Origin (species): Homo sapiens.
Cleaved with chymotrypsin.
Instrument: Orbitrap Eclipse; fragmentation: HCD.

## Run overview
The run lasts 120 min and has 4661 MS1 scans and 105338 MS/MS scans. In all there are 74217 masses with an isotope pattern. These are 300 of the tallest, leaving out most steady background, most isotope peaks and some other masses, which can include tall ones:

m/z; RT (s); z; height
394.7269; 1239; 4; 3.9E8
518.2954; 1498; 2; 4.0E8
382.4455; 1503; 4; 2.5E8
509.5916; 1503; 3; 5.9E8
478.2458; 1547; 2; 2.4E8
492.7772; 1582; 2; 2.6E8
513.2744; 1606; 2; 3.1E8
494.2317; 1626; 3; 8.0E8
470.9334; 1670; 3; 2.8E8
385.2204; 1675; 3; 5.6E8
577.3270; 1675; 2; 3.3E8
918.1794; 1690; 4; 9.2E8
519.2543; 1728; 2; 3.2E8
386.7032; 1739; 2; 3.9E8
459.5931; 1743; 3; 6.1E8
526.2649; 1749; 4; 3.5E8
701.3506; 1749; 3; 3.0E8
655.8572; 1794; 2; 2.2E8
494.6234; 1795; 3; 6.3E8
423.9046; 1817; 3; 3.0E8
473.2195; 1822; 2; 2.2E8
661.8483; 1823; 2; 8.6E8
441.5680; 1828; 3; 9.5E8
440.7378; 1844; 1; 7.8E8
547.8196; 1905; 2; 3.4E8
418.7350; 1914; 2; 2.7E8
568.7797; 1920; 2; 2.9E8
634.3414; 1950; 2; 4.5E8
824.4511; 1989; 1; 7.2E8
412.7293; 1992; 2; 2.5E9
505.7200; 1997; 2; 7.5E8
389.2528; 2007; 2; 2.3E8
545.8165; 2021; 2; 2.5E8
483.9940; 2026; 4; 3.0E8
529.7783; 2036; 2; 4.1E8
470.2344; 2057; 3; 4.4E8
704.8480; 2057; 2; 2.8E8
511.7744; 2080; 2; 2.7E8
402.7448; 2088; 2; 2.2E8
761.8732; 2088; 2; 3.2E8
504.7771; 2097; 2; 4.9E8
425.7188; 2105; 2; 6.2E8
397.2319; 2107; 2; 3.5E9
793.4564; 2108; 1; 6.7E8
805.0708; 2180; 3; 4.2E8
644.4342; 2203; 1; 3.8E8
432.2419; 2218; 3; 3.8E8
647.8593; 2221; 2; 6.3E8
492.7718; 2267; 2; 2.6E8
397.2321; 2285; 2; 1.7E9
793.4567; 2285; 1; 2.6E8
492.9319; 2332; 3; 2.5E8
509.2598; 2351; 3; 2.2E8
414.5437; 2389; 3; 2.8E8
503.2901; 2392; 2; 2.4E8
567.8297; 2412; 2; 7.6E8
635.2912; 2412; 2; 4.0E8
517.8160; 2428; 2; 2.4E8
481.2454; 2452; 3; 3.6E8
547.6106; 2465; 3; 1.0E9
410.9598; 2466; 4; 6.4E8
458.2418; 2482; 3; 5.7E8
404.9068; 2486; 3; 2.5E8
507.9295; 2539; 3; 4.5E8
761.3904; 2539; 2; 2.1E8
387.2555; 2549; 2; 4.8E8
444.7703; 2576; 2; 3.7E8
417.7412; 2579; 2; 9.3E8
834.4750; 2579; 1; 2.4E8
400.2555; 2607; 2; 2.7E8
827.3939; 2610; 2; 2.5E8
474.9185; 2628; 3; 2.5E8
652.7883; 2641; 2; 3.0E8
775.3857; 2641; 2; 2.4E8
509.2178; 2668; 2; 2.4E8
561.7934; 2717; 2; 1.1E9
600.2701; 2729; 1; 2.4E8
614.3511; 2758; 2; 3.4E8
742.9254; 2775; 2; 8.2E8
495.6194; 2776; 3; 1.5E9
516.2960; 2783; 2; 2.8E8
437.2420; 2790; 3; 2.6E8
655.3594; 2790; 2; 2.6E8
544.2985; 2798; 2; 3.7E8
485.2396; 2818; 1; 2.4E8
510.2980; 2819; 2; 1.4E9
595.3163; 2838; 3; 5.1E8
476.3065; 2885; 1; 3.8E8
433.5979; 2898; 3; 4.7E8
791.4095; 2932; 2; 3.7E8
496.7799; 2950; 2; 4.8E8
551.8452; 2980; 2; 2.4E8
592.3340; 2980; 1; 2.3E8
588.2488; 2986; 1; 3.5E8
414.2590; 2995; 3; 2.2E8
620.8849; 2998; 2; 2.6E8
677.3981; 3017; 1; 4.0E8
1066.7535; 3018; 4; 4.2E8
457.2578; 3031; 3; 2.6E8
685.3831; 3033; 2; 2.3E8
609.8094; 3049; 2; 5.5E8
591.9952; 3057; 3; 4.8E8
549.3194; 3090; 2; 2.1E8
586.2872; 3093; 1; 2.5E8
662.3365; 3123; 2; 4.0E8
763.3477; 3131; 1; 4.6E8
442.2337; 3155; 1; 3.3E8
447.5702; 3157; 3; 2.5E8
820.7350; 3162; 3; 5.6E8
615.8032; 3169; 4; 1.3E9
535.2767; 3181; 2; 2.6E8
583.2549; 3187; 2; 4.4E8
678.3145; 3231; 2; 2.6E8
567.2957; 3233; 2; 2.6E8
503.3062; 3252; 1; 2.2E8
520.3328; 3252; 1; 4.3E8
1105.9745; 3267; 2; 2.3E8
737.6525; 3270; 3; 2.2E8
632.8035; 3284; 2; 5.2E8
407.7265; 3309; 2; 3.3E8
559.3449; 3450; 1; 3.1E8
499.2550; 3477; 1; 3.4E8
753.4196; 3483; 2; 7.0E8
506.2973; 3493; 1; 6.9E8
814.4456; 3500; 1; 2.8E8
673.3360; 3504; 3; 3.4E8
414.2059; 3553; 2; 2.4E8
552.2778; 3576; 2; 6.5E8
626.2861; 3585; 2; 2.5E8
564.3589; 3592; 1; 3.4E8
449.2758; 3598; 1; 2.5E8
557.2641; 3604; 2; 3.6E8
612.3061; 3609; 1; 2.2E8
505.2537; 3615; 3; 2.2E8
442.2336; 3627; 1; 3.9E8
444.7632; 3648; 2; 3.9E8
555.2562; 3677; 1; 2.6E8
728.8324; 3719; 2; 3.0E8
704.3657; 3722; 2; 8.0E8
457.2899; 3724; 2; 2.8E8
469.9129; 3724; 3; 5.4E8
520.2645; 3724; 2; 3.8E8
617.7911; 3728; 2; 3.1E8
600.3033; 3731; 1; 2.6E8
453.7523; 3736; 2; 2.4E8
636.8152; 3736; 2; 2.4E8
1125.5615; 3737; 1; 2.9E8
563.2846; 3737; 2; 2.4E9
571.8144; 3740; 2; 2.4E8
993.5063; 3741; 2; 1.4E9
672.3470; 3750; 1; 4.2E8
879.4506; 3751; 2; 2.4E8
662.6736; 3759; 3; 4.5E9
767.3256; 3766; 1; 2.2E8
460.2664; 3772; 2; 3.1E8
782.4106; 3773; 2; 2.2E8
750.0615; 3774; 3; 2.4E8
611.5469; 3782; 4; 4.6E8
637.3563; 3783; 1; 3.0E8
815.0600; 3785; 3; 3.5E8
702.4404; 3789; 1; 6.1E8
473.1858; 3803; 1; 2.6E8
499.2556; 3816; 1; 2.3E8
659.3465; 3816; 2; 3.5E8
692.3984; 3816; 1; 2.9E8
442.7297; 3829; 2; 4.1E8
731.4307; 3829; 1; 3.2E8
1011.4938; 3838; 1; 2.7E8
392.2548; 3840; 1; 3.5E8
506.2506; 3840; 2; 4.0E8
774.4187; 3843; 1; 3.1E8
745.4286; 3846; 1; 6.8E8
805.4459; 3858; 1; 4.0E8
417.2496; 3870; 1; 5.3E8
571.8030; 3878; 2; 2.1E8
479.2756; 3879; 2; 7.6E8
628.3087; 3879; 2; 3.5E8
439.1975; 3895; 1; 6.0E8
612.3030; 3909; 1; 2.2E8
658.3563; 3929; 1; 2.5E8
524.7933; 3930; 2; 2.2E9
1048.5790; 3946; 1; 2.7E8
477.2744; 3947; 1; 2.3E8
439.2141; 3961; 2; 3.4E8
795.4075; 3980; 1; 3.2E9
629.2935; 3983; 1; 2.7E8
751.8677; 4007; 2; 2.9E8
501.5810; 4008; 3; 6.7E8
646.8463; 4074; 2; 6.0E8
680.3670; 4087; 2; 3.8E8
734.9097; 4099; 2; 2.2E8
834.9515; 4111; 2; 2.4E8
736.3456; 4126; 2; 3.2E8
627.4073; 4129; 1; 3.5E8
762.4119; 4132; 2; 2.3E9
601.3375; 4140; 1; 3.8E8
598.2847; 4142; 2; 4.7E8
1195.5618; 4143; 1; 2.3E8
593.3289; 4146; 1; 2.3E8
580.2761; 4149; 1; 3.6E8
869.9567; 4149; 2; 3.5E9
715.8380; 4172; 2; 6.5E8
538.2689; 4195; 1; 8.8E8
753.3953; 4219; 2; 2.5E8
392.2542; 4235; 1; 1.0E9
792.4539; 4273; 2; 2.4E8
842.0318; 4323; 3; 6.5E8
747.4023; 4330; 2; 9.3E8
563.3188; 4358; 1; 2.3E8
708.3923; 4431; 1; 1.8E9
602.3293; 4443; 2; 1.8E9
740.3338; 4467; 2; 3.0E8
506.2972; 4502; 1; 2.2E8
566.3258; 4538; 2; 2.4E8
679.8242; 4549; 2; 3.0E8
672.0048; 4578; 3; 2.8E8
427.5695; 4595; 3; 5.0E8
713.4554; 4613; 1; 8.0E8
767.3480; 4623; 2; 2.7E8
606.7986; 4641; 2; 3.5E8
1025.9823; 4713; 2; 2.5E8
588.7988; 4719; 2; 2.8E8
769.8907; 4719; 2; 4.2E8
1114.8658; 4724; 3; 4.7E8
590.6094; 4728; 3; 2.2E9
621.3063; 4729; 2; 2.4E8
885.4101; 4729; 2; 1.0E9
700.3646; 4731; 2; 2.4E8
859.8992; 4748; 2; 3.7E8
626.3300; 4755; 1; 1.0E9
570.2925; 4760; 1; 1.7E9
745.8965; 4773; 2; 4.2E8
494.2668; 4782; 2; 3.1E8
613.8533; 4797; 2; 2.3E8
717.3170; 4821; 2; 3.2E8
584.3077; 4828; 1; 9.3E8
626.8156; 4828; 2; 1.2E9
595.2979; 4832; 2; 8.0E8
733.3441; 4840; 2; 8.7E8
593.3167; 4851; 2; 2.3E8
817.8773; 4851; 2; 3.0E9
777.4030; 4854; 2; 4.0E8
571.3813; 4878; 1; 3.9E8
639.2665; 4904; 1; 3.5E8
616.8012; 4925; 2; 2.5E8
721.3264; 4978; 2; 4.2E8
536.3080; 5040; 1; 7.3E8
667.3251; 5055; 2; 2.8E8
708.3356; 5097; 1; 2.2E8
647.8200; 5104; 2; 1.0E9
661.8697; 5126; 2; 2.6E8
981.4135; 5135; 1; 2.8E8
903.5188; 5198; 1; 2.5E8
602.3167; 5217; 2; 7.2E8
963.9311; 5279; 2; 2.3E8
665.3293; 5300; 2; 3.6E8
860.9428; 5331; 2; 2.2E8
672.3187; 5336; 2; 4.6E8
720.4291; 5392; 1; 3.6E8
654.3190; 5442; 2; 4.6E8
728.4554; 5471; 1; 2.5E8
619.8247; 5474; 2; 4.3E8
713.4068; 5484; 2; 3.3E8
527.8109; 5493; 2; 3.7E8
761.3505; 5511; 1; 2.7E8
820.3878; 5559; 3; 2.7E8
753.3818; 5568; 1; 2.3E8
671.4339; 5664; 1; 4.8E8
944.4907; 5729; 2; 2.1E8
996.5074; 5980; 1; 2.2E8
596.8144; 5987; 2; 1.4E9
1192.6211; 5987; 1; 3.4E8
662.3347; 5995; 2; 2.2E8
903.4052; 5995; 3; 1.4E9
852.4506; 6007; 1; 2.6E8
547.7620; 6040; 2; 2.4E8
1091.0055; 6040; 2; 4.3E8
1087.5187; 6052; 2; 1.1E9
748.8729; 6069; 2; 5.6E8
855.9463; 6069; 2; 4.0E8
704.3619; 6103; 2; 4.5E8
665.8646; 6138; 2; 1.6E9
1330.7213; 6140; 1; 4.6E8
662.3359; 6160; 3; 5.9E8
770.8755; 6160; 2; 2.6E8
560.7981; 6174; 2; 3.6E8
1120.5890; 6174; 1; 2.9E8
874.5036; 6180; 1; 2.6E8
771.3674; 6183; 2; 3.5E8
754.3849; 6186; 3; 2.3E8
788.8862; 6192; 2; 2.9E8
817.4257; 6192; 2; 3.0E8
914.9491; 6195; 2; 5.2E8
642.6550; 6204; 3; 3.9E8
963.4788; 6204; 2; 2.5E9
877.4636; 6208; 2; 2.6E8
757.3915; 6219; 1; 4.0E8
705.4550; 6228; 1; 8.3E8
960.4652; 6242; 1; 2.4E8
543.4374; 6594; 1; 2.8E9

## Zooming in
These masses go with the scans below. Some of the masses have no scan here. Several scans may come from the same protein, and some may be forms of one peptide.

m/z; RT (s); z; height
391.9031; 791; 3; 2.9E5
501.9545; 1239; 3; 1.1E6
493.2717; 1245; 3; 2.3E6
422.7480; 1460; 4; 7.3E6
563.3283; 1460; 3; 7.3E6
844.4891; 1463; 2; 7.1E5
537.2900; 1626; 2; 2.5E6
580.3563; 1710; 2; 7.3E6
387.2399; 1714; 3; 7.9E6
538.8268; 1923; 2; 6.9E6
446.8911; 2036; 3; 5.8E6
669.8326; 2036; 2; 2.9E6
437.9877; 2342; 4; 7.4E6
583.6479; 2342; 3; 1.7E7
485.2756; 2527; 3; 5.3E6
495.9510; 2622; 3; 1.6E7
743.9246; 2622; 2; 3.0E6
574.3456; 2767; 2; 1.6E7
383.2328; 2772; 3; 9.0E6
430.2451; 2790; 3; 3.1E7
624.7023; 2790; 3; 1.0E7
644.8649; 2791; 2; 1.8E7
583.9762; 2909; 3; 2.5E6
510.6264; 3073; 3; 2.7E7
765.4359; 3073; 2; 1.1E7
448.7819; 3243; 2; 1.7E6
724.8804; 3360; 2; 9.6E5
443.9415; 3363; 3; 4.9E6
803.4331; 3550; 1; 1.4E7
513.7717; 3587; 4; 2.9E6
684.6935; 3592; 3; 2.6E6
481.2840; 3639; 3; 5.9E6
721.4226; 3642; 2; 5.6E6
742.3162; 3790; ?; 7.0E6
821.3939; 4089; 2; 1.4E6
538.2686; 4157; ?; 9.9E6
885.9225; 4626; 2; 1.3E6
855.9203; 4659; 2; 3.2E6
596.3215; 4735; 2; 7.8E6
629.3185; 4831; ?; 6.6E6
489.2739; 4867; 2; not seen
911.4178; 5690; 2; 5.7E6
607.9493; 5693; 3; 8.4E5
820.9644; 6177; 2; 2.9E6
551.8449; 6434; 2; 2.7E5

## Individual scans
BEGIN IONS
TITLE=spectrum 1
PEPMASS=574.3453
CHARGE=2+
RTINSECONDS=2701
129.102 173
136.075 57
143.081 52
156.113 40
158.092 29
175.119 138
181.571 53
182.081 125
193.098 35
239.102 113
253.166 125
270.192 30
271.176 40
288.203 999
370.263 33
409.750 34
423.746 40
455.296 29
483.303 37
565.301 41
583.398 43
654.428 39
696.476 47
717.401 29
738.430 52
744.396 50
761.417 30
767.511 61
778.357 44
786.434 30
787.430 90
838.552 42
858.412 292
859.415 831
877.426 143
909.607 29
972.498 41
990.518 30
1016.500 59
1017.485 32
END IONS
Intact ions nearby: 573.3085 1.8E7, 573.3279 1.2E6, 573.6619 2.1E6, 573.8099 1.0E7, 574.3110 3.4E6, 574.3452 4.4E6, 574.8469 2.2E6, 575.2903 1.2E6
Proposed peptide: AALKKALAAAGY
Match confidence: 90%
Runners-up: n/a
Peak assignments: 182.081 y1 | 239.102 y2 | 565.301 y6 | 143.081 b2 | 583.398 b6 | 696.476 b7 | 767.511 b8 | 838.552 b9 | 455.296 b10^2+ | 136.075 imm(Y)

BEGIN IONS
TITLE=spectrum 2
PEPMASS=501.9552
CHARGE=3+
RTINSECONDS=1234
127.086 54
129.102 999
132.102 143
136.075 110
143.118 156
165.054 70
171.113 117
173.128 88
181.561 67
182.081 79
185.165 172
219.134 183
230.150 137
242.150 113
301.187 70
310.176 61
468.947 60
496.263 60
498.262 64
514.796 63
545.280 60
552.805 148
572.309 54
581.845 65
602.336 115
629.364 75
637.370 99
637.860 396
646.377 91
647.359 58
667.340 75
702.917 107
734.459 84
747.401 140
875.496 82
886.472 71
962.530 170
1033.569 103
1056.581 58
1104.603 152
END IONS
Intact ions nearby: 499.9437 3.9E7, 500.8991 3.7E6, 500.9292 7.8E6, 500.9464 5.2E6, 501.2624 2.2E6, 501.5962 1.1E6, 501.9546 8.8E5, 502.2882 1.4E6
Proposed peptide: TKAVAASKERSGVSL
Match confidence: 99%
Runners-up: n/a
Peak assignments: 132.102 y1 | 219.134 y2 | 747.401 y7 | 875.496 y8 | 962.530 y9 | 1033.569 y10 | 1104.603 y11 | 552.805 y11^2+ | 602.336 y12^2+ | 637.860 y13^2+ | 230.150 b2 | 301.187 b3 | 629.364 b7 | 242.150 internal AVA

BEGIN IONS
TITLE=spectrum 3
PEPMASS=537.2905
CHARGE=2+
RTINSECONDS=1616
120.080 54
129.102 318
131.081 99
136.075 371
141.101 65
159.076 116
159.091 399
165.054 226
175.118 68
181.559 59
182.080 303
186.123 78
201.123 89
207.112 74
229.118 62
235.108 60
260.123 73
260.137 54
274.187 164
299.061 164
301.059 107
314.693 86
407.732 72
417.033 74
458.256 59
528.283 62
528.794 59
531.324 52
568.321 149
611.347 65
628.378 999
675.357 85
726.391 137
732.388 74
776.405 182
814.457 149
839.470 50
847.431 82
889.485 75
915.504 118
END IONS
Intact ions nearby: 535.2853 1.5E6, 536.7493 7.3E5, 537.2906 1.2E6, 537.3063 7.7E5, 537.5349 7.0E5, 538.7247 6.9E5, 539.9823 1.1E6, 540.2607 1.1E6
Proposed peptide: SATWPKEVR
Match confidence: 99%
Runners-up: n/a
Peak assignments: 175.118 y1 | 274.187 y2 | 531.324 y4 | 628.378 y5 | 314.693 y5^2+ | 814.457 y6 | 407.732 y6^2+ | 915.504 y7 | 458.256 y7^2+ | 159.076 b2 | 260.123 b3 | 611.347 y5-17 | 131.081 a2 | 528.283 p-18^2+ | 201.123 internal EV-28 | 229.118 internal EV | 159.091 imm(W)

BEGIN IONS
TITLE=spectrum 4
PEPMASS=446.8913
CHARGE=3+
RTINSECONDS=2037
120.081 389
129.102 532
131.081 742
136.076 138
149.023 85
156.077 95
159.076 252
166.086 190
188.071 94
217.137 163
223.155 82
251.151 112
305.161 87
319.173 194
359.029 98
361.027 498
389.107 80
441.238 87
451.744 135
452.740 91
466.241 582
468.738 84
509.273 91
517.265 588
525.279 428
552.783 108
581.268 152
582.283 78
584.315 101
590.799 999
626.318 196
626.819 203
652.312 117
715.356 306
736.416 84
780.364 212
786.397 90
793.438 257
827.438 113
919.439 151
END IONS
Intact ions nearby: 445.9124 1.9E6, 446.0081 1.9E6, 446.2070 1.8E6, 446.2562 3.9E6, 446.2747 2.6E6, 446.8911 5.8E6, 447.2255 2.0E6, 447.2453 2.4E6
Proposed peptide: SAMIRGAADGSRF
Match confidence: 99%
Runners-up: n/a
Peak assignments: 166.086 y1 | 466.241 y4 | 581.268 y5 | 652.312 y6 | 780.364 y8 | 468.738 y9^2+ | 525.279 y10^2+ | 590.799 y11^2+ | 626.318 y12^2+ | 159.076 b2 | 305.161 y2-17 | 919.439 y9-17 | 582.283 y11-17^2+ | 131.081 a2 | 120.081 imm(F) | 626.819 y12^2+ iso1

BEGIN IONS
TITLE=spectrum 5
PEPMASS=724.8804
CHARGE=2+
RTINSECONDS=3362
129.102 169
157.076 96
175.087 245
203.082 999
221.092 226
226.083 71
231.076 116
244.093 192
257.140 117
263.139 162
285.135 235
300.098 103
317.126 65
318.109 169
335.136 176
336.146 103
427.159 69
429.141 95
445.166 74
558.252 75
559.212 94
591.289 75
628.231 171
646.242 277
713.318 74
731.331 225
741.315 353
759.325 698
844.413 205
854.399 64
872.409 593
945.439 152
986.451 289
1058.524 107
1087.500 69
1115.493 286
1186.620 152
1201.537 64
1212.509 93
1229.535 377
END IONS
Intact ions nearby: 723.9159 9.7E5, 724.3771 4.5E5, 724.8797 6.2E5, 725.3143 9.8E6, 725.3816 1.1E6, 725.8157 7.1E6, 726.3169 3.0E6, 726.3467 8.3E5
Proposed peptide: ARAYEPQELKPF
Match confidence: 70%
Runners-up: anything else (30%)
Peak assignments: 263.139 y2 | 591.289 b5 | 945.439 b8 | 1058.524 b9 | 1186.620 b10

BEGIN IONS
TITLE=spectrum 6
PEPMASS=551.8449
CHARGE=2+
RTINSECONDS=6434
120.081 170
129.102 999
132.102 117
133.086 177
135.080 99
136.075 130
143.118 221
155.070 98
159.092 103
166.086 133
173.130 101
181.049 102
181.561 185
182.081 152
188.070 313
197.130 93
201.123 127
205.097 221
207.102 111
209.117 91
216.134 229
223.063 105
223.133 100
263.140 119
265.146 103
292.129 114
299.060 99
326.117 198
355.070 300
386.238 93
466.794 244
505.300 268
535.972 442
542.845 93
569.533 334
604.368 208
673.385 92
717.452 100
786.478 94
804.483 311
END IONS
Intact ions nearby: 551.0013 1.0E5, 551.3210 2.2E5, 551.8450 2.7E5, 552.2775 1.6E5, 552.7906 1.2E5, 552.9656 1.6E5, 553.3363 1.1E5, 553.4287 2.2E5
Proposed peptide: GLKSLVSKGTL
Match confidence: 50%
Runners-up: GIKSLVSKGTL (50%)
Peak assignments (top candidate): 132.102 y1 | 505.300 y5 | 604.368 y6 | 717.452 y7 | 804.483 y8 | 466.794 y9^2+ | 386.238 b4 | 786.478 y8-18 | 143.118 a2 | 542.845 p-18^2+

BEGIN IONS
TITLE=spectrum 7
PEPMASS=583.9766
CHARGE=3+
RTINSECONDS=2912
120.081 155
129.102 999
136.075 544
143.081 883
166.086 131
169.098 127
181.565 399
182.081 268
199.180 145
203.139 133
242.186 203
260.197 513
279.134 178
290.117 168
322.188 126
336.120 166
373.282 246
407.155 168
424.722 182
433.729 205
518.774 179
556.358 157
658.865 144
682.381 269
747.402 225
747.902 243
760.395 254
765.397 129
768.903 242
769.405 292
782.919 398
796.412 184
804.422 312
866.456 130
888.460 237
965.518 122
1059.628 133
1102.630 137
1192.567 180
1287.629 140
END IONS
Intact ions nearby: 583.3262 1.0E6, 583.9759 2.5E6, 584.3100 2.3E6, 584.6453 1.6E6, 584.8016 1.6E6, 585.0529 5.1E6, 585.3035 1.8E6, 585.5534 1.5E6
Proposed peptide: AAAGYDVEKN(deam)NSRIKL
Match confidence: 45%
Runners-up: AAAGYDVEKNNSR(cit)IKL (35%); AAAGYDVEKNN(deam)SRIKL (5%); anything else (15%)
Peak assignments (top candidate): 260.197 y2 | 373.282 y3 | 1102.630 y9 | 658.865 y11^2+ | 768.903 y13^2+ | 804.422 y14^2+ | 143.081 b2 | 242.186 y2-18 | 760.395 y13-17^2+ | 336.120 internal GYD | 407.155 internal AGYD | 136.075 imm(Y) | 769.405 y13^2+ iso1

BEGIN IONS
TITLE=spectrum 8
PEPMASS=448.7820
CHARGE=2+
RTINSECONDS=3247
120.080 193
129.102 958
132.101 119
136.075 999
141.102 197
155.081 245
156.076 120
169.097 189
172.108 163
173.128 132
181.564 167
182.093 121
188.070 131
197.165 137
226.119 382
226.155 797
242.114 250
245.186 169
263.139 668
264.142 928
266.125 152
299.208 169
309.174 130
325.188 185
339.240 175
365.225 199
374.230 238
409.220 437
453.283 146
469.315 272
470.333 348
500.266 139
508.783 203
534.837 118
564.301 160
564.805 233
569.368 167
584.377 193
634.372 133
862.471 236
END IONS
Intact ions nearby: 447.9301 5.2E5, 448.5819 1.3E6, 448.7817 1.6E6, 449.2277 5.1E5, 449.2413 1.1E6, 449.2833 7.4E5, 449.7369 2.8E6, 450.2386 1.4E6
Proposed peptide: QAINPKLL
Match confidence: 80%
Runners-up: PKSNKPII (20%)
Peak assignments (top candidate): 132.101 y1 | 245.186 y2 | 470.333 y4 | 584.377 y5 | 182.093 b2-18 | 409.220 b4-18 | 634.372 b6-18 | 374.230 b7-18^2+ | 172.108 a2

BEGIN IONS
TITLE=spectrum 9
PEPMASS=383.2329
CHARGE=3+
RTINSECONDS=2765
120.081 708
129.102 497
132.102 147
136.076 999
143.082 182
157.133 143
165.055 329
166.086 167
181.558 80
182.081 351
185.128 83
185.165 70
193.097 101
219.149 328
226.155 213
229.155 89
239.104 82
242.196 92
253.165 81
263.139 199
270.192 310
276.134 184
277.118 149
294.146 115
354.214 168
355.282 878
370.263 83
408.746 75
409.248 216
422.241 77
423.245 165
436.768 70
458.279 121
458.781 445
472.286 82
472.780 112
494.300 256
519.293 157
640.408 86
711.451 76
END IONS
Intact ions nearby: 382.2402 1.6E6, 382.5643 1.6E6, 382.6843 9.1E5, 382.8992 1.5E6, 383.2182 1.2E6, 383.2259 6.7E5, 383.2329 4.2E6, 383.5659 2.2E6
Same neutral mass as scan 1, in a different charge state. Shared peaks include that scan's b2, y1 and y2.
Proposed peptide: AALKKALAAAGY
Match confidence: 90%
Runners-up: n/a
Peak assignments: 182.081 y1 | 239.104 y2 | 143.082 b2 | 136.076 imm(Y)

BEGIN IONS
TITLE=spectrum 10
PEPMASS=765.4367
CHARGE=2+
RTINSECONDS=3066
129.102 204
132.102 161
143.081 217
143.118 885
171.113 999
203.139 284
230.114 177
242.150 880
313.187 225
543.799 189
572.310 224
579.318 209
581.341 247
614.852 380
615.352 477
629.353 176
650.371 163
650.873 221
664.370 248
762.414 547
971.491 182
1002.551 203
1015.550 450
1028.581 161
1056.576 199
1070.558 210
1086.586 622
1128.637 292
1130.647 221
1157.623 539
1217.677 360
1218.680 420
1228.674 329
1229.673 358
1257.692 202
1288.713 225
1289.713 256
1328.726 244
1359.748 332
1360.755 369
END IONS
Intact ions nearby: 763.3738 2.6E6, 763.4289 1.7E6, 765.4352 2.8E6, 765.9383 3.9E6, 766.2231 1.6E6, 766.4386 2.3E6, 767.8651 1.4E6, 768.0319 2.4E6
Proposed peptide: AVAASKERSGVSLAAL
Match confidence: 99%
Runners-up: n/a
Peak assignments: 132.102 y1 | 203.139 y2 | 1002.551 y10 | 1130.647 y11 | 1217.677 y12 | 1288.713 y13 | 1359.748 y14 | 171.113 b2 | 242.150 b3 | 313.187 b4 | 1056.576 b11 | 572.310 b12^2+ | 664.370 b14^2+ | 143.118 a2 | 1028.581 a11 | 143.081 internal AA | 230.114 internal AAS | 1218.680 y12 iso1 | 1289.713 y13 iso1 | 1360.755 y14 iso1

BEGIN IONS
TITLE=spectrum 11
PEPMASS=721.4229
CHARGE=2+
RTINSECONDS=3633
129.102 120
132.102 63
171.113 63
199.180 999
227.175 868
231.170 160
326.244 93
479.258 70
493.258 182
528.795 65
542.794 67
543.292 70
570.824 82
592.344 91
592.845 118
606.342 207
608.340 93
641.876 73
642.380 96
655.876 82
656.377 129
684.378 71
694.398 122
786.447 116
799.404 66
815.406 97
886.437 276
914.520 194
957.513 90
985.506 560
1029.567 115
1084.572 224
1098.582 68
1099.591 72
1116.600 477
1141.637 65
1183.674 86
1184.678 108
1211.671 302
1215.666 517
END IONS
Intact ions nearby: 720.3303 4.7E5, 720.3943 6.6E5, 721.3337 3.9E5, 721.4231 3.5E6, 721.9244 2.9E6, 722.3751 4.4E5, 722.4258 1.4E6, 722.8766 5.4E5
Proposed peptide: LIVSDKARDAAAVL
Match confidence: 99%
Runners-up: n/a
Peak assignments: 132.102 y1 | 231.170 y2 | 786.447 y8 | 1029.567 y10 | 1116.600 y11 | 1215.666 y12 | 608.340 y12^2+ | 227.175 b2 | 326.244 b3 | 570.824 b11^2+ | 1211.671 b12 | 606.342 b12^2+ | 655.876 b13^2+ | 1098.582 y11-18 | 199.180 a2 | 1183.674 a12 | 171.113 internal AV | 656.377 b13^2+ iso1 | 1099.591 y11-18 iso1 | 1184.678 a12 iso1

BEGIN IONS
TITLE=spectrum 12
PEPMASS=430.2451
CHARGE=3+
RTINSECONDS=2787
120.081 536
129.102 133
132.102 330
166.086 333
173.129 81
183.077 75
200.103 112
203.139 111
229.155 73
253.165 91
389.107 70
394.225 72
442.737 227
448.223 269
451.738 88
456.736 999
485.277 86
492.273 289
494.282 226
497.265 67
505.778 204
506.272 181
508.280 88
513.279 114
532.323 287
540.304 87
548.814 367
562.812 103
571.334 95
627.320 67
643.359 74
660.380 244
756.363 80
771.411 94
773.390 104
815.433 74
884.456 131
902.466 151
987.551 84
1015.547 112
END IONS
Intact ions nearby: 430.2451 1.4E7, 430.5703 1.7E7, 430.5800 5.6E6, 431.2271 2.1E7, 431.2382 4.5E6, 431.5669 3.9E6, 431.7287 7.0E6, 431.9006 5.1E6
Relative to scan 10, this peptide measures about 241.15 Da lighter. The peaks in common include that scan's y1 and y2. Shifted by that mass, divided by the ion's charge: that scan's b11 to 815.433 (b8 here), b12^2+ to 451.738 (b9^2+ here).
Proposed peptide: ASKERSGVSLAAL
Match confidence: 90%
Runners-up: n/a
Peak assignments: 132.102 y1 | 203.139 y2 | 815.433 b8 | 902.466 b9 | 451.738 b9^2+ | 1015.547 b10 | 508.280 b10^2+ | 884.456 b9-18 | 442.737 b9-18^2+ | 987.551 a10

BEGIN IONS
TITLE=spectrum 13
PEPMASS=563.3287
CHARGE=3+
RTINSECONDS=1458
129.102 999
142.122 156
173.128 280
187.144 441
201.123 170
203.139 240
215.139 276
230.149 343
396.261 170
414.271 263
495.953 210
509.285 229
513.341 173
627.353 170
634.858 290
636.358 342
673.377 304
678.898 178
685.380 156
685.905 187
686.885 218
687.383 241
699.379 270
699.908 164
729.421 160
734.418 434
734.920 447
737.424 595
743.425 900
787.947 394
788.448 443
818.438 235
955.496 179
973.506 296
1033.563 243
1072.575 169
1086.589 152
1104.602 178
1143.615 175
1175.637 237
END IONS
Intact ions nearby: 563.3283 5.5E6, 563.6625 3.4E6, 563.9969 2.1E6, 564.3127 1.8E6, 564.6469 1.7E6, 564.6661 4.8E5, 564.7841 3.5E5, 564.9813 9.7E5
Proposed peptide: ITKAVAASKERSGVSLA
Match confidence: 99%
Runners-up: n/a
Peak assignments: 203.139 y2 | 818.438 y8 | 1033.563 y10 | 1104.602 y11 | 1175.637 y12 | 673.377 y14^2+ | 737.424 y15^2+ | 787.947 y16^2+ | 215.139 b2 | 414.271 b4 | 513.341 b5 | 699.908 b14^2+ | 743.425 b15^2+ | 1086.589 y11-18 | 396.261 b4-18 | 734.418 b15-18^2+ | 187.144 a2 | 173.128 internal SL-28 | 201.123 internal SL | 230.149 internal TK | 734.920 b15-18^2+ iso1 | 788.448 y16^2+ iso1

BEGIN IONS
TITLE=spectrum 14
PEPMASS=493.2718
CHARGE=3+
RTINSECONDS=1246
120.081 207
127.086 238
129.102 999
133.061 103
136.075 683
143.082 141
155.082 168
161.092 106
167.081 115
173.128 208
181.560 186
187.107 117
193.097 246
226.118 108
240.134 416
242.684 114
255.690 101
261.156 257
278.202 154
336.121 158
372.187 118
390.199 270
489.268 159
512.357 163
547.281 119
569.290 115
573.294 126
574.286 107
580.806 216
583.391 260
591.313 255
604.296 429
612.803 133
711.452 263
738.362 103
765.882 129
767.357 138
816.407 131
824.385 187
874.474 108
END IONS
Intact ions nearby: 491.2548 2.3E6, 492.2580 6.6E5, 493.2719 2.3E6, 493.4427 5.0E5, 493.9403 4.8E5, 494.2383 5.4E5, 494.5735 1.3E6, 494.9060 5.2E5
Proposed peptide: KKALAAAGYDVEKN
Match confidence: 99%
Runners-up: n/a
Peak assignments: 133.061 y1 | 261.156 y2 | 390.199 y3 | 489.268 y4 | 604.296 y5 | 767.357 y6 | 824.385 y7 | 129.102 b2^2+ | 512.357 b5 | 583.391 b6 | 711.452 b8 | 372.187 y3-18 | 143.082 internal AA | 336.121 internal GYD | 136.075 imm(Y)

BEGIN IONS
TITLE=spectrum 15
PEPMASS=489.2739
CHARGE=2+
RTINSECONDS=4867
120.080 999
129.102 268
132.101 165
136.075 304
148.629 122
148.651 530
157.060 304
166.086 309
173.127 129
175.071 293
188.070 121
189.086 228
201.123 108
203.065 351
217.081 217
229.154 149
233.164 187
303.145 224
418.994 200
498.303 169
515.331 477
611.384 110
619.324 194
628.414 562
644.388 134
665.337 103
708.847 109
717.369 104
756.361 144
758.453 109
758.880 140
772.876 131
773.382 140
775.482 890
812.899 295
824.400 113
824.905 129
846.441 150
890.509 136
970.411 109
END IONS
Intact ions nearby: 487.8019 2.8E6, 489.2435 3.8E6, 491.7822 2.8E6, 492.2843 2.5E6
Proposed peptide: SDFIRVQL
Match confidence: 95%
Runners-up: n/a
Peak assignments: 132.101 y1 | 515.331 y4 | 628.414 y5 | 775.482 y6 | 890.509 y7 | 203.065 b2 | 619.324 b5 | 846.441 b7 | 498.303 y4-17 | 611.384 y5-17 | 758.453 y6-17 | 175.071 a2 | 120.080 imm(F)

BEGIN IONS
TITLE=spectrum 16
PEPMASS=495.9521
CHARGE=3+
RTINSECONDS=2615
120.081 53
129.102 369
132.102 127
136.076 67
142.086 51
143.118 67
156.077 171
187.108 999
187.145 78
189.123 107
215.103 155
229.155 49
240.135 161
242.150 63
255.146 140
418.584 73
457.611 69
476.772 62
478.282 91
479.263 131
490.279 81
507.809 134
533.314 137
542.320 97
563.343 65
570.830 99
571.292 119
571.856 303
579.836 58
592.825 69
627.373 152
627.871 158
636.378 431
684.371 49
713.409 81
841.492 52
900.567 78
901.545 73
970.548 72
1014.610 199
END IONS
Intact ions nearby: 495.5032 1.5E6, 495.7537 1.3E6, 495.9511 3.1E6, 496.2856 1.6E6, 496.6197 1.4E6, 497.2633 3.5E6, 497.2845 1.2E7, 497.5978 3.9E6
Proposed peptide: DVEKNNSRIKLGL
Match confidence: 50%
Runners-up: DVEKNNSRIKLGI (50%)
Peak assignments (top candidate): 132.102 y1 | 189.123 y2 | 900.567 y8 | 1014.610 y9 | 507.809 y9^2+ | 571.856 y10^2+ | 636.378 y11^2+ | 457.611 y12^3+ | 215.103 b2 | 592.825 b10^2+ | 563.343 y10-17^2+ | 627.373 y11-18^2+ | 187.108 a2 | 490.279 p-17^3+ | 627.871 y11-18^2+ iso1

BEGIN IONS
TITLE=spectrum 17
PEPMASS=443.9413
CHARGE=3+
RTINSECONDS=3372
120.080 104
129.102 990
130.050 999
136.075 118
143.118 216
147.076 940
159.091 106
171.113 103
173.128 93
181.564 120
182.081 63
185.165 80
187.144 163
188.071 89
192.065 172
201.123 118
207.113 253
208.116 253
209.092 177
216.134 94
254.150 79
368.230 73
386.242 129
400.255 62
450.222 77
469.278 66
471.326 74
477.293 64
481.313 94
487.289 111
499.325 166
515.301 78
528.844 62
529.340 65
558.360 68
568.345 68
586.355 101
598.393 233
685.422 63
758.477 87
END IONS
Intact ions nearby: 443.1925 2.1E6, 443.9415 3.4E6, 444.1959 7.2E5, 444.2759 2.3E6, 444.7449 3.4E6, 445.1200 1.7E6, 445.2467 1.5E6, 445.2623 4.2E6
Proposed peptide: GIKSLVSKGTLVQ
Match confidence: 50%
Runners-up: GLKSLVSKGTLVQ (50%)
Peak assignments (top candidate): 147.076 y1 | 171.113 b2 | 386.242 b4 | 499.325 b5 | 598.393 b6 | 685.422 b7 | 130.050 y1-17 | 368.230 b4-18 | 481.313 b5-18 | 477.293 b10-18^2+ | 143.118 a2 | 471.326 a5 | 173.128 internal SL-28 | 201.123 internal SL | 216.134 internal KS | 400.255 internal KGTL

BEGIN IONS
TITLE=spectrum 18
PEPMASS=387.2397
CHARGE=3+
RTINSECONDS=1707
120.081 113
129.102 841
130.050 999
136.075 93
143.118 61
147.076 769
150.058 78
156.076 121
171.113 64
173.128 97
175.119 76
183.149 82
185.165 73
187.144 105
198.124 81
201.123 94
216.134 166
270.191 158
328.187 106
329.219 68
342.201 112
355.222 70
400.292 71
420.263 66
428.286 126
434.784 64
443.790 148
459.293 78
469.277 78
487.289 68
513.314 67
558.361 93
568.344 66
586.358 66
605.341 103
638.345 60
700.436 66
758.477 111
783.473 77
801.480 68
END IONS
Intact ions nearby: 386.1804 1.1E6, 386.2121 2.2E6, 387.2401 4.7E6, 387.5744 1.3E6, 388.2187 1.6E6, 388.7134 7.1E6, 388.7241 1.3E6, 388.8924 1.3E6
Proposed peptide: KSLVSKGTLVQ
Match confidence: 99%
Runners-up: n/a
Peak assignments: 147.076 y1 | 216.134 b2 | 329.219 b3 | 428.286 b4 | 700.436 b7 | 801.480 b8 | 130.050 y1-17 | 342.201 y3-17 | 198.124 b2-18 | 783.473 b8-18 | 400.292 a4 | 173.128 internal SL-28 | 201.123 internal SL

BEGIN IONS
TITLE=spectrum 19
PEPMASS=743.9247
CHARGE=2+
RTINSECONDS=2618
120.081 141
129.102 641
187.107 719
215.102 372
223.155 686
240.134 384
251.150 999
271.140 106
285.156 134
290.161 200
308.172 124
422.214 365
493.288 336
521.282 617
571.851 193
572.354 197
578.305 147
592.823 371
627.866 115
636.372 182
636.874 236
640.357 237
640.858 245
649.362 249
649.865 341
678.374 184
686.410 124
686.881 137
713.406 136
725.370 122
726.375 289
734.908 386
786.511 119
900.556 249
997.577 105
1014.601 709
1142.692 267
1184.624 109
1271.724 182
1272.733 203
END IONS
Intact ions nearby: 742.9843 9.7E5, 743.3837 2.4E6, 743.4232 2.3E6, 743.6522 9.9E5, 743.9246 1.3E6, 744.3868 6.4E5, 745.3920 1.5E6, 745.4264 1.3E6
Proposed peptide: DVEKNNSRIKLGL isolated at M+1
Match confidence: 50%
Runners-up: DVEKNNSRIKLGI isolated at M+1 (50%)
Peak assignments (top candidate): 786.511 y7 | 900.556 y8 | 1014.601 y9 | 1142.692 y10 | 571.851 y10^2+ | 1271.724 y11 | 636.372 y11^2+ | 215.102 b2 | 1184.624 b10 | 592.823 b10^2+ | 649.362 b11^2+ | 997.577 y9-17 | 627.866 y11-17^2+ | 640.357 b11-18^2+ | 187.107 a2 | 734.908 p-17^2+ | 572.354 y10^2+ iso1 | 636.874 y11^2+ iso1 | 640.858 b11-18^2+ iso1 | 649.865 b11^2+ iso1 | 1272.733 y11 iso1

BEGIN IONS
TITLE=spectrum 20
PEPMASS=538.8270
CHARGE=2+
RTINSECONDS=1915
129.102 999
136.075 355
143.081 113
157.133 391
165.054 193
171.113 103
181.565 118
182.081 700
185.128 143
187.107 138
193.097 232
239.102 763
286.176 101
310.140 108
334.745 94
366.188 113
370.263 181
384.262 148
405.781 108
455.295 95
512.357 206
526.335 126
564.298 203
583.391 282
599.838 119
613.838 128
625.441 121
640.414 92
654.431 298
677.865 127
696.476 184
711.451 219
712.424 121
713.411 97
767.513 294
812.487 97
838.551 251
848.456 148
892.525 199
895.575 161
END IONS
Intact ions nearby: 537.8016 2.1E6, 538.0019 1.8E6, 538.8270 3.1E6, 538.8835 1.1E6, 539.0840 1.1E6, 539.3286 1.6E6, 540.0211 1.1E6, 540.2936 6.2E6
Against scan 1, this peptide measures about 71.04 Da lighter. The peaks in common include scan 1's y1 and y2. Moved by the same mass: scan 1's b6 to 512.357 (b5 here), b7 to 625.441 (b6 here), b8 to 696.476 (b7 here), b9 to 767.513 (b8 here).
Proposed peptide: ALKKALAAAGY
Match confidence: 99%
Runners-up: n/a
Peak assignments: 182.081 y1 | 239.102 y2 | 310.140 y3 | 892.525 y9 | 185.128 b2 | 512.357 b5 | 625.441 b6 | 696.476 b7 | 767.513 b8 | 384.262 b8^2+ | 838.551 b9 | 895.575 b10 | 157.133 a2 | 143.081 internal AA | 136.075 imm(Y)

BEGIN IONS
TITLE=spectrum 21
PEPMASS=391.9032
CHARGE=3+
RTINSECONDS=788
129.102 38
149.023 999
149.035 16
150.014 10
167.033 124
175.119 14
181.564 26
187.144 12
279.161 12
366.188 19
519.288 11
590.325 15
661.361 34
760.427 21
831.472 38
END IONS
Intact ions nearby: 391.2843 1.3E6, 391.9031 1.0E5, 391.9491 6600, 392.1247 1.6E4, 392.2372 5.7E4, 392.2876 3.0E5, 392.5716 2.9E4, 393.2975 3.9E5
Compared with scan 13, this peptide measures about 514.28 Da lighter. Moved by the same mass: scan 13's y10 to 519.288 (y4 here), y11 to 590.325 (y5 here), y12 to 661.361 (y6 here).
Proposed peptide: ITKAVAASKER
Match confidence: 90%
Runners-up: n/a
Peak assignments: 175.119 y1 | 519.288 y4 | 590.325 y5 | 661.361 y6 | 760.427 y7 | 831.472 y8 | 187.144 a2

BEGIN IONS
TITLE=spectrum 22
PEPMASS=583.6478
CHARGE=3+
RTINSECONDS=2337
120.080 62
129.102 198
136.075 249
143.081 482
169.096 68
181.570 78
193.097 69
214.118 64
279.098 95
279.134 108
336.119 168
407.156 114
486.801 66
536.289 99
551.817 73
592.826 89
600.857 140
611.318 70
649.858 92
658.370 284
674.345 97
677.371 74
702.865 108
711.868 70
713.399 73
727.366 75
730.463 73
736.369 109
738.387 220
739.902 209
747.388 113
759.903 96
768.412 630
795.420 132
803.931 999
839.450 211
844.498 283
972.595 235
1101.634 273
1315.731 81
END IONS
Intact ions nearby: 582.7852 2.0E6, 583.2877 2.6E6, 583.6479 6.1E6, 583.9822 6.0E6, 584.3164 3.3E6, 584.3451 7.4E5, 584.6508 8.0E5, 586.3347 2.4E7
Proposed peptide: AAAGYDVEKNNSRIKL
Match confidence: 99%
Runners-up: n/a
Peak assignments: 730.463 y6 | 844.498 y7 | 972.595 y8 | 486.801 y8^2+ | 1101.634 y9 | 600.857 y10^2+ | 1315.731 y11 | 658.370 y11^2+ | 739.902 y12^2+ | 768.412 y13^2+ | 803.931 y14^2+ | 536.289 y14^3+ | 839.450 y15^2+ | 143.081 b2 | 214.118 b3 | 649.858 y11-17^2+ | 759.903 y13-17^2+ | 795.420 y14-17^2+ | 736.369 b14-18^2+ | 279.098 internal YD | 336.119 internal GYD | 407.156 internal AGYD | 136.075 imm(Y)

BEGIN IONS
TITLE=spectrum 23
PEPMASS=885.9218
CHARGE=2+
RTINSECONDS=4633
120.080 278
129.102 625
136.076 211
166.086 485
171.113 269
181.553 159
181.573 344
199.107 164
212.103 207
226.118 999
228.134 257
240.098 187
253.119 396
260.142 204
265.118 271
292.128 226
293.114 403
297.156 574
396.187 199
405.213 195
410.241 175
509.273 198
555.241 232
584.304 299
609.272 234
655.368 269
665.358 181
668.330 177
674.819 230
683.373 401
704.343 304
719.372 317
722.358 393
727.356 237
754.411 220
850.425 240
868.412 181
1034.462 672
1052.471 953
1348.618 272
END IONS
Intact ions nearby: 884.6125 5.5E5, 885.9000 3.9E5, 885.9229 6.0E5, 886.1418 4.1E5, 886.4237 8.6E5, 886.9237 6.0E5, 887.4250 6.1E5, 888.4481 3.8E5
Proposed peptide: EYMKGIQSDPQALGSF
Match confidence: 99%
Runners-up: n/a
Peak assignments: 166.086 y1 | 253.119 y2 | 719.372 y7 | 293.114 b2 | 609.272 b5 | 722.358 b6 | 850.425 b7 | 1052.471 b9 | 1348.618 b12 | 674.819 b12^2+ | 292.128 y3-18 | 405.213 y4-18 | 704.343 b6-18 | 1034.462 b9-18 | 265.118 a2 | 171.113 internal GI | 226.118 internal PQ | 260.142 internal MK | 297.156 internal PQA | 410.241 internal PQAL | 120.080 imm(F) | 136.076 imm(Y)

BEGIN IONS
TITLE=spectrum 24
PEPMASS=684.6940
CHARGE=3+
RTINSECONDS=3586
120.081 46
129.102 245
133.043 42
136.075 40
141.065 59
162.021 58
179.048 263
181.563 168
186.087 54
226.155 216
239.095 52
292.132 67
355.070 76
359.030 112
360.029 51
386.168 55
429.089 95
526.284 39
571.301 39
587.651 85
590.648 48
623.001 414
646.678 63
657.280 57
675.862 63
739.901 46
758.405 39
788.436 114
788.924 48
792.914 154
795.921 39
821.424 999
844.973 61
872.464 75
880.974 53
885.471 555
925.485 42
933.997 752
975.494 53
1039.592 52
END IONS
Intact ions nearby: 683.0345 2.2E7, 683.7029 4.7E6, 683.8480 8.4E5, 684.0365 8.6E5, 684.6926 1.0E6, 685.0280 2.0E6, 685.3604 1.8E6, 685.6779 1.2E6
Proposed peptide: GGAPKGPQIRDLERGVEIC(cam)
Match confidence: 90%
Runners-up: n/a
Peak assignments: 179.048 y1 | 292.132 y2 | 975.494 y8 | 792.914 y13^2+ | 821.424 y14^2+ | 885.471 y15^2+ | 933.997 y16^2+ | 623.001 y16^3+ | 646.678 y17^3+ | 186.087 b3 | 880.974 b17^2+ | 925.485 y16-17^2+ | 788.436 b9-18 | 758.405 b15-17^2+ | 872.464 b17-17^2+ | 226.155 internal PK | 133.043 imm(C(cam))

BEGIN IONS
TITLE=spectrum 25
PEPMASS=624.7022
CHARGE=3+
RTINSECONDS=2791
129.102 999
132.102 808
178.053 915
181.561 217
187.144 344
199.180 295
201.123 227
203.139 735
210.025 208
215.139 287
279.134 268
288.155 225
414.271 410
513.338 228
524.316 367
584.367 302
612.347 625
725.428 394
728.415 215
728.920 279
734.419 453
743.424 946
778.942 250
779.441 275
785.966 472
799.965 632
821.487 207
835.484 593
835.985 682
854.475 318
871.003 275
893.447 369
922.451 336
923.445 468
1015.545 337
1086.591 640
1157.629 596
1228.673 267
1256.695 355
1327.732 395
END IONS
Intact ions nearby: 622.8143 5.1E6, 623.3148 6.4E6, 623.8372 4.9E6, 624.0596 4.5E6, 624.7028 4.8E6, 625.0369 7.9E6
Against scan 13, the neutral mass is about 184.12 Da heavier. Shared peaks include scan 13's b2, b4, b5 and b15^2+.
Proposed peptide: ITKAVAASKERSGVSLAAL
Match confidence: 90%
Runners-up: n/a
Peak assignments: 132.102 y1 | 203.139 y2 | 215.139 b2 | 414.271 b4 | 513.338 b5 | 743.424 b15^2+ | 799.965 b16^2+ | 835.484 b17^2+ | 871.003 b18^2+ | 734.419 b15-18^2+ | 187.144 a2 | 835.985 b17^2+ iso1

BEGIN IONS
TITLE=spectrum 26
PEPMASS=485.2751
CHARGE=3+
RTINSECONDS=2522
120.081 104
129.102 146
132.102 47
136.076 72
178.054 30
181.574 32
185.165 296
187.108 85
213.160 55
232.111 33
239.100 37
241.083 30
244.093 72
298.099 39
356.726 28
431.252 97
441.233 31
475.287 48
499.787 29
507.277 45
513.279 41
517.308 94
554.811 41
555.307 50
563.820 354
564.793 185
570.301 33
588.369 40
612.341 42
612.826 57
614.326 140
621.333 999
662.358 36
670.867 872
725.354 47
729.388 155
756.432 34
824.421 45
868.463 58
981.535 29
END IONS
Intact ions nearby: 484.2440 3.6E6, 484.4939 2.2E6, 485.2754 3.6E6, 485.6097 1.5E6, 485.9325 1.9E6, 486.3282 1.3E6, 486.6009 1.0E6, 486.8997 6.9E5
Proposed peptide: IVDQIRPDRQTL
Match confidence: 99%
Runners-up: n/a
Peak assignments: 132.102 y1 | 517.308 y4 | 729.388 y6 | 499.787 y8^2+ | 563.820 y9^2+ | 621.333 y10^2+ | 670.867 y11^2+ | 213.160 b2 | 614.326 y5-18 | 868.463 y7-17 | 554.811 y9-18^2+ | 555.307 y9-17^2+ | 662.358 y11-17^2+ | 185.165 a2 | 244.093 internal DQ | 513.279 internal DQIR

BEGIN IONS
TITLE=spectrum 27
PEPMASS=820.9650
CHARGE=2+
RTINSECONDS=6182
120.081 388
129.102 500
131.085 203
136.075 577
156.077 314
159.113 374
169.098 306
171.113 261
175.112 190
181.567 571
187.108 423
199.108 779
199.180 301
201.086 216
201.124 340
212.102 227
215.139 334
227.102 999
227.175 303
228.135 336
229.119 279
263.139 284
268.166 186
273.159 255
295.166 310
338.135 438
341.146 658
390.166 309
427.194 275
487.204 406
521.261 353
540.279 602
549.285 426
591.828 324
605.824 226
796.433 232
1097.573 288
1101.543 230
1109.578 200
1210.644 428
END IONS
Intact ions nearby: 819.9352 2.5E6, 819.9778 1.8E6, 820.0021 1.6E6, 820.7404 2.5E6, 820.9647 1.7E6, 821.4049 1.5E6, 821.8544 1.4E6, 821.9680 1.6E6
Proposed peptide: TPNNIKQVSDLISVL
Match confidence: 90%
Runners-up: n/a
Peak assignments: 199.108 b2 | 427.194 b4 | 540.279 b5 | 796.433 b7 | 549.285 b10^2+ | 1210.644 b11 | 605.824 b11^2+ | 171.113 a2

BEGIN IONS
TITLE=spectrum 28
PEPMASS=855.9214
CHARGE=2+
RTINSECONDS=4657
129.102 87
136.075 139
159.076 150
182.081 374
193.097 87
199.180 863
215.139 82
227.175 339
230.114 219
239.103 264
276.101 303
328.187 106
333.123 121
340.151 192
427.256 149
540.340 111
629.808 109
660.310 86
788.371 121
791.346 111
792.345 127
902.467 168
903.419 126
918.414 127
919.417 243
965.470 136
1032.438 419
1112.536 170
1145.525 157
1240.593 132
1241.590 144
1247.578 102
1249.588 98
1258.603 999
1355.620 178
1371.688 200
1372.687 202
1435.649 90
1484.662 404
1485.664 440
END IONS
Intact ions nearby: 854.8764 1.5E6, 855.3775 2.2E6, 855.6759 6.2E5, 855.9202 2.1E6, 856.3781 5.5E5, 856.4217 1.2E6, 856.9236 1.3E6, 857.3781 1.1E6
Proposed peptide: LIEDQFRGPSDITGY
Match confidence: 99%
Runners-up: n/a
Peak assignments: 182.081 y1 | 239.103 y2 | 340.151 y3 | 965.470 y9 | 1112.536 y10 | 1240.593 y11 | 1355.620 y12 | 1484.662 y13 | 227.175 b2 | 902.467 b7 | 1258.603 b11 | 629.808 b11^2+ | 1371.688 b12 | 199.180 a2 | 159.076 internal TG | 215.139 internal IT | 136.075 imm(Y) | 1241.590 y11 iso1 | 1372.687 b12 iso1 | 1485.664 y13 iso1

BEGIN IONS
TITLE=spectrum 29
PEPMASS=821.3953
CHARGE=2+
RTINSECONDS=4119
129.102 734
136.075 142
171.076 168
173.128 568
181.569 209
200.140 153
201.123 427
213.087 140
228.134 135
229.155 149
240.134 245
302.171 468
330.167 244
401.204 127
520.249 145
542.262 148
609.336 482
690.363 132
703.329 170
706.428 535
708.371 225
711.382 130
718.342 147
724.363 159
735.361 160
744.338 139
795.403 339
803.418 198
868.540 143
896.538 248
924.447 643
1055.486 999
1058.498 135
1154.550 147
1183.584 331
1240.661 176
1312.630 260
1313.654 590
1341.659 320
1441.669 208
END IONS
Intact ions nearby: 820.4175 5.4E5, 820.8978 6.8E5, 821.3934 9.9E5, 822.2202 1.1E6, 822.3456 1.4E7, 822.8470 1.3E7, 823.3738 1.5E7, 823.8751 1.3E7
Proposed peptide: SIEEKMEADARSIY
Match confidence: 99%
Runners-up: n/a
Peak assignments: 609.336 y5 | 724.363 y6 | 795.403 y7 | 924.447 y8 | 1055.486 y9 | 1183.584 y10 | 1312.630 y11 | 1441.669 y12 | 201.123 b2 | 330.167 b3 | 718.342 b6 | 173.128 a2 | 302.171 a3 | 136.075 imm(Y)

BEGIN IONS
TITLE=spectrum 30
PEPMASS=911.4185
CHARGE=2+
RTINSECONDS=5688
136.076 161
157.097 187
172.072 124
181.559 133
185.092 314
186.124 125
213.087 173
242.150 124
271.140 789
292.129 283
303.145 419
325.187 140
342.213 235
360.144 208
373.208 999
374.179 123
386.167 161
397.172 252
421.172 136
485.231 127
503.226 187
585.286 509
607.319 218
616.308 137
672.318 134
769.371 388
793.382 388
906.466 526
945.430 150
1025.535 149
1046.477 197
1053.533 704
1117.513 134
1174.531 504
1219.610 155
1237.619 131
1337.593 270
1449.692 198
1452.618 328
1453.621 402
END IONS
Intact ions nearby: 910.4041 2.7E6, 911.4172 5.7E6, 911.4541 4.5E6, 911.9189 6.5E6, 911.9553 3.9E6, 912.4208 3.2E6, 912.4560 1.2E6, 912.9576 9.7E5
Proposed peptide: VGNVDYGATAEELEAHF
Match confidence: 99%
Runners-up: n/a
Peak assignments: 303.145 y2 | 374.179 y3 | 503.226 y4 | 616.308 y5 | 945.430 y8 | 1046.477 y9 | 1117.513 y10 | 1174.531 y11 | 1337.593 y12 | 1452.618 y13 | 157.097 b2 | 271.140 b3 | 485.231 b5 | 292.129 internal YGA | 386.167 internal GNVD | 136.076 imm(Y) | 1453.621 y13 iso1
Further peaks fit a co-eluting peptide: LLDHQGELFPSPDPSGL [z=2] - 373.208 y4 | 585.286 y6 | 607.319 b5 | 672.318 y7 | 769.371 y8 | 793.382 b7 | 906.466 b8 | 1053.533 b9 | 1237.619 b11 | 1449.692 b13

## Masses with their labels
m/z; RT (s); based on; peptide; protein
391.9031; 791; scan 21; ITKAVAASKER; H1-4 (or a close relative)
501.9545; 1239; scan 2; TKAVAASKERSGVSL; H1-4 (or a close relative)
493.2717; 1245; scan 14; KKALAAAGYDVEKN; H1-4 (or a close relative)
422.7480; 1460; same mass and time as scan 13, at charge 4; ITKAVAASKERSGVSLA; H1-4 (or a close relative)
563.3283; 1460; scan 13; ITKAVAASKERSGVSLA; H1-4 (or a close relative)
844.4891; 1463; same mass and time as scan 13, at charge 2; ITKAVAASKERSGVSLA; H1-4 (or a close relative)
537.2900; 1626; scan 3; SATWPKEVR; DDX5 (or a close relative)
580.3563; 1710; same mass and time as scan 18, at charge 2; KSLVSKGTLVQ; H1-4 (or a close relative)
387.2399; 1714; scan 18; KSLVSKGTLVQ; H1-4 (or a close relative)
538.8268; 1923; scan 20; ALKKALAAAGY; H1-4 (or a close relative)
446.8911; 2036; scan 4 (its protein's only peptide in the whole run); SAMIRGAADGSRF; DNPH1 (rests on one peptide)
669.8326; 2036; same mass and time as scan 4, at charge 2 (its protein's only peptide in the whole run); SAMIRGAADGSRF; DNPH1 (rests on one peptide)
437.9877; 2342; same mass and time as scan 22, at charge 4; AAAGYDVEKNNSRIKL; H1-4 (or a close relative)
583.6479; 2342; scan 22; AAAGYDVEKNNSRIKL; H1-4 (or a close relative)
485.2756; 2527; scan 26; IVDQIRPDRQTL; DDX5 (or a close relative)
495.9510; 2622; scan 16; DVEKNNSRIKLGL (I or L uncertain); H1-4 (or a close relative)
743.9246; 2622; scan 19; DVEKNNSRIKLGL isolated at M+1 (I or L uncertain); H1-4 (or a close relative)
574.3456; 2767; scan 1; AALKKALAAAGY; H1-4 (or a close relative)
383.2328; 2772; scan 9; AALKKALAAAGY; H1-4 (or a close relative)
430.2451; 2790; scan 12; ASKERSGVSLAAL; H1-4 (or a close relative)
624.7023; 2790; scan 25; ITKAVAASKERSGVSLAAL; H1-4 (or a close relative)
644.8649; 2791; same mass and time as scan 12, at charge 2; ASKERSGVSLAAL; H1-4 (or a close relative)
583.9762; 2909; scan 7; AAAGYDVEKN(deam)NSRIKL (site uncertain); H1-4 (or a close relative)
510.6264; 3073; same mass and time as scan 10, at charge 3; AVAASKERSGVSLAAL; H1-4 (or a close relative)
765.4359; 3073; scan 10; AVAASKERSGVSLAAL; H1-4 (or a close relative)
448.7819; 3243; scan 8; QAINPKLL (uncertain); DDX5, if the peptide is right
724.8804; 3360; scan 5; ARAYEPQELKPF (uncertain); TBCD, if the peptide is right
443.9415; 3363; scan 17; GIKSLVSKGTLVQ (I or L uncertain); H1-4 (or a close relative)
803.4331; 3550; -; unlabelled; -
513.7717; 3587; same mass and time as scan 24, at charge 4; GGAPKGPQIRDLERGVEIC(cam); DDX5 (or a close relative)
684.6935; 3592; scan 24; GGAPKGPQIRDLERGVEIC(cam); DDX5 (or a close relative)
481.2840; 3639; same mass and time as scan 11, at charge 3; LIVSDKARDAAAVL; TBCD
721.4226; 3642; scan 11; LIVSDKARDAAAVL; TBCD
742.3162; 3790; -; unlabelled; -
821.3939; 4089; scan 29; SIEEKMEADARSIY; PABPN1 (or a close relative)
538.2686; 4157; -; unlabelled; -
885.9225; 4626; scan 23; EYMKGIQSDPQALGSF; TBCD
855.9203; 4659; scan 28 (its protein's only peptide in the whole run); LIEDQFRGPSDITGY; PLCL2 (rests on one peptide)
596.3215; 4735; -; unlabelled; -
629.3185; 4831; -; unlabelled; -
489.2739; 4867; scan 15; SDFIRVQL; SMCHD1
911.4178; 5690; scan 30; VGNVDYGATAEELEAHF; PABPN1 (or a close relative)
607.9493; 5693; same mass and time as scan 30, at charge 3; VGNVDYGATAEELEAHF; PABPN1 (or a close relative)
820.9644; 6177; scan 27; TPNNIKQVSDLISVL; DDX5
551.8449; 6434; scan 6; GLKSLVSKGTL (I or L uncertain); H1-4 (or a close relative)

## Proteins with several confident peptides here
- Scans 1, 2, 6, 7, 9, 10, 12, 13, 14, 16, 17, 18, 19, 20, 21, 22 and 25: 14 peptides of Histone H1.4 (H1-4, P10412). These scans cover residues 44-95 of its 219 residues. Each could also come from a close relative.
- Scans 3, 24, 26 and 27: 4 peptides of Probable ATP-dependent RNA helicase DDX5 (DDX5, P17844). These scans cover residues 203-221, 265-276, 279-287 and 446-460 of its 614 residues. 3 of the peptides could also come from a close relative. Scan 8 may belong here too.
- Scans 11 and 23: 2 peptides of Tubulin-specific chaperone D (TBCD, Q9BTW9). These scans cover residues 197-210 and 1007-1022 of its 1192 residues. Scan 5 may belong here too.
- Scans 29 and 30: 2 peptides of Polyadenylate-binding protein 2 (PABPN1, Q86U42). These scans cover residues 162-192 of its 306 residues. Each could also come from a close relative.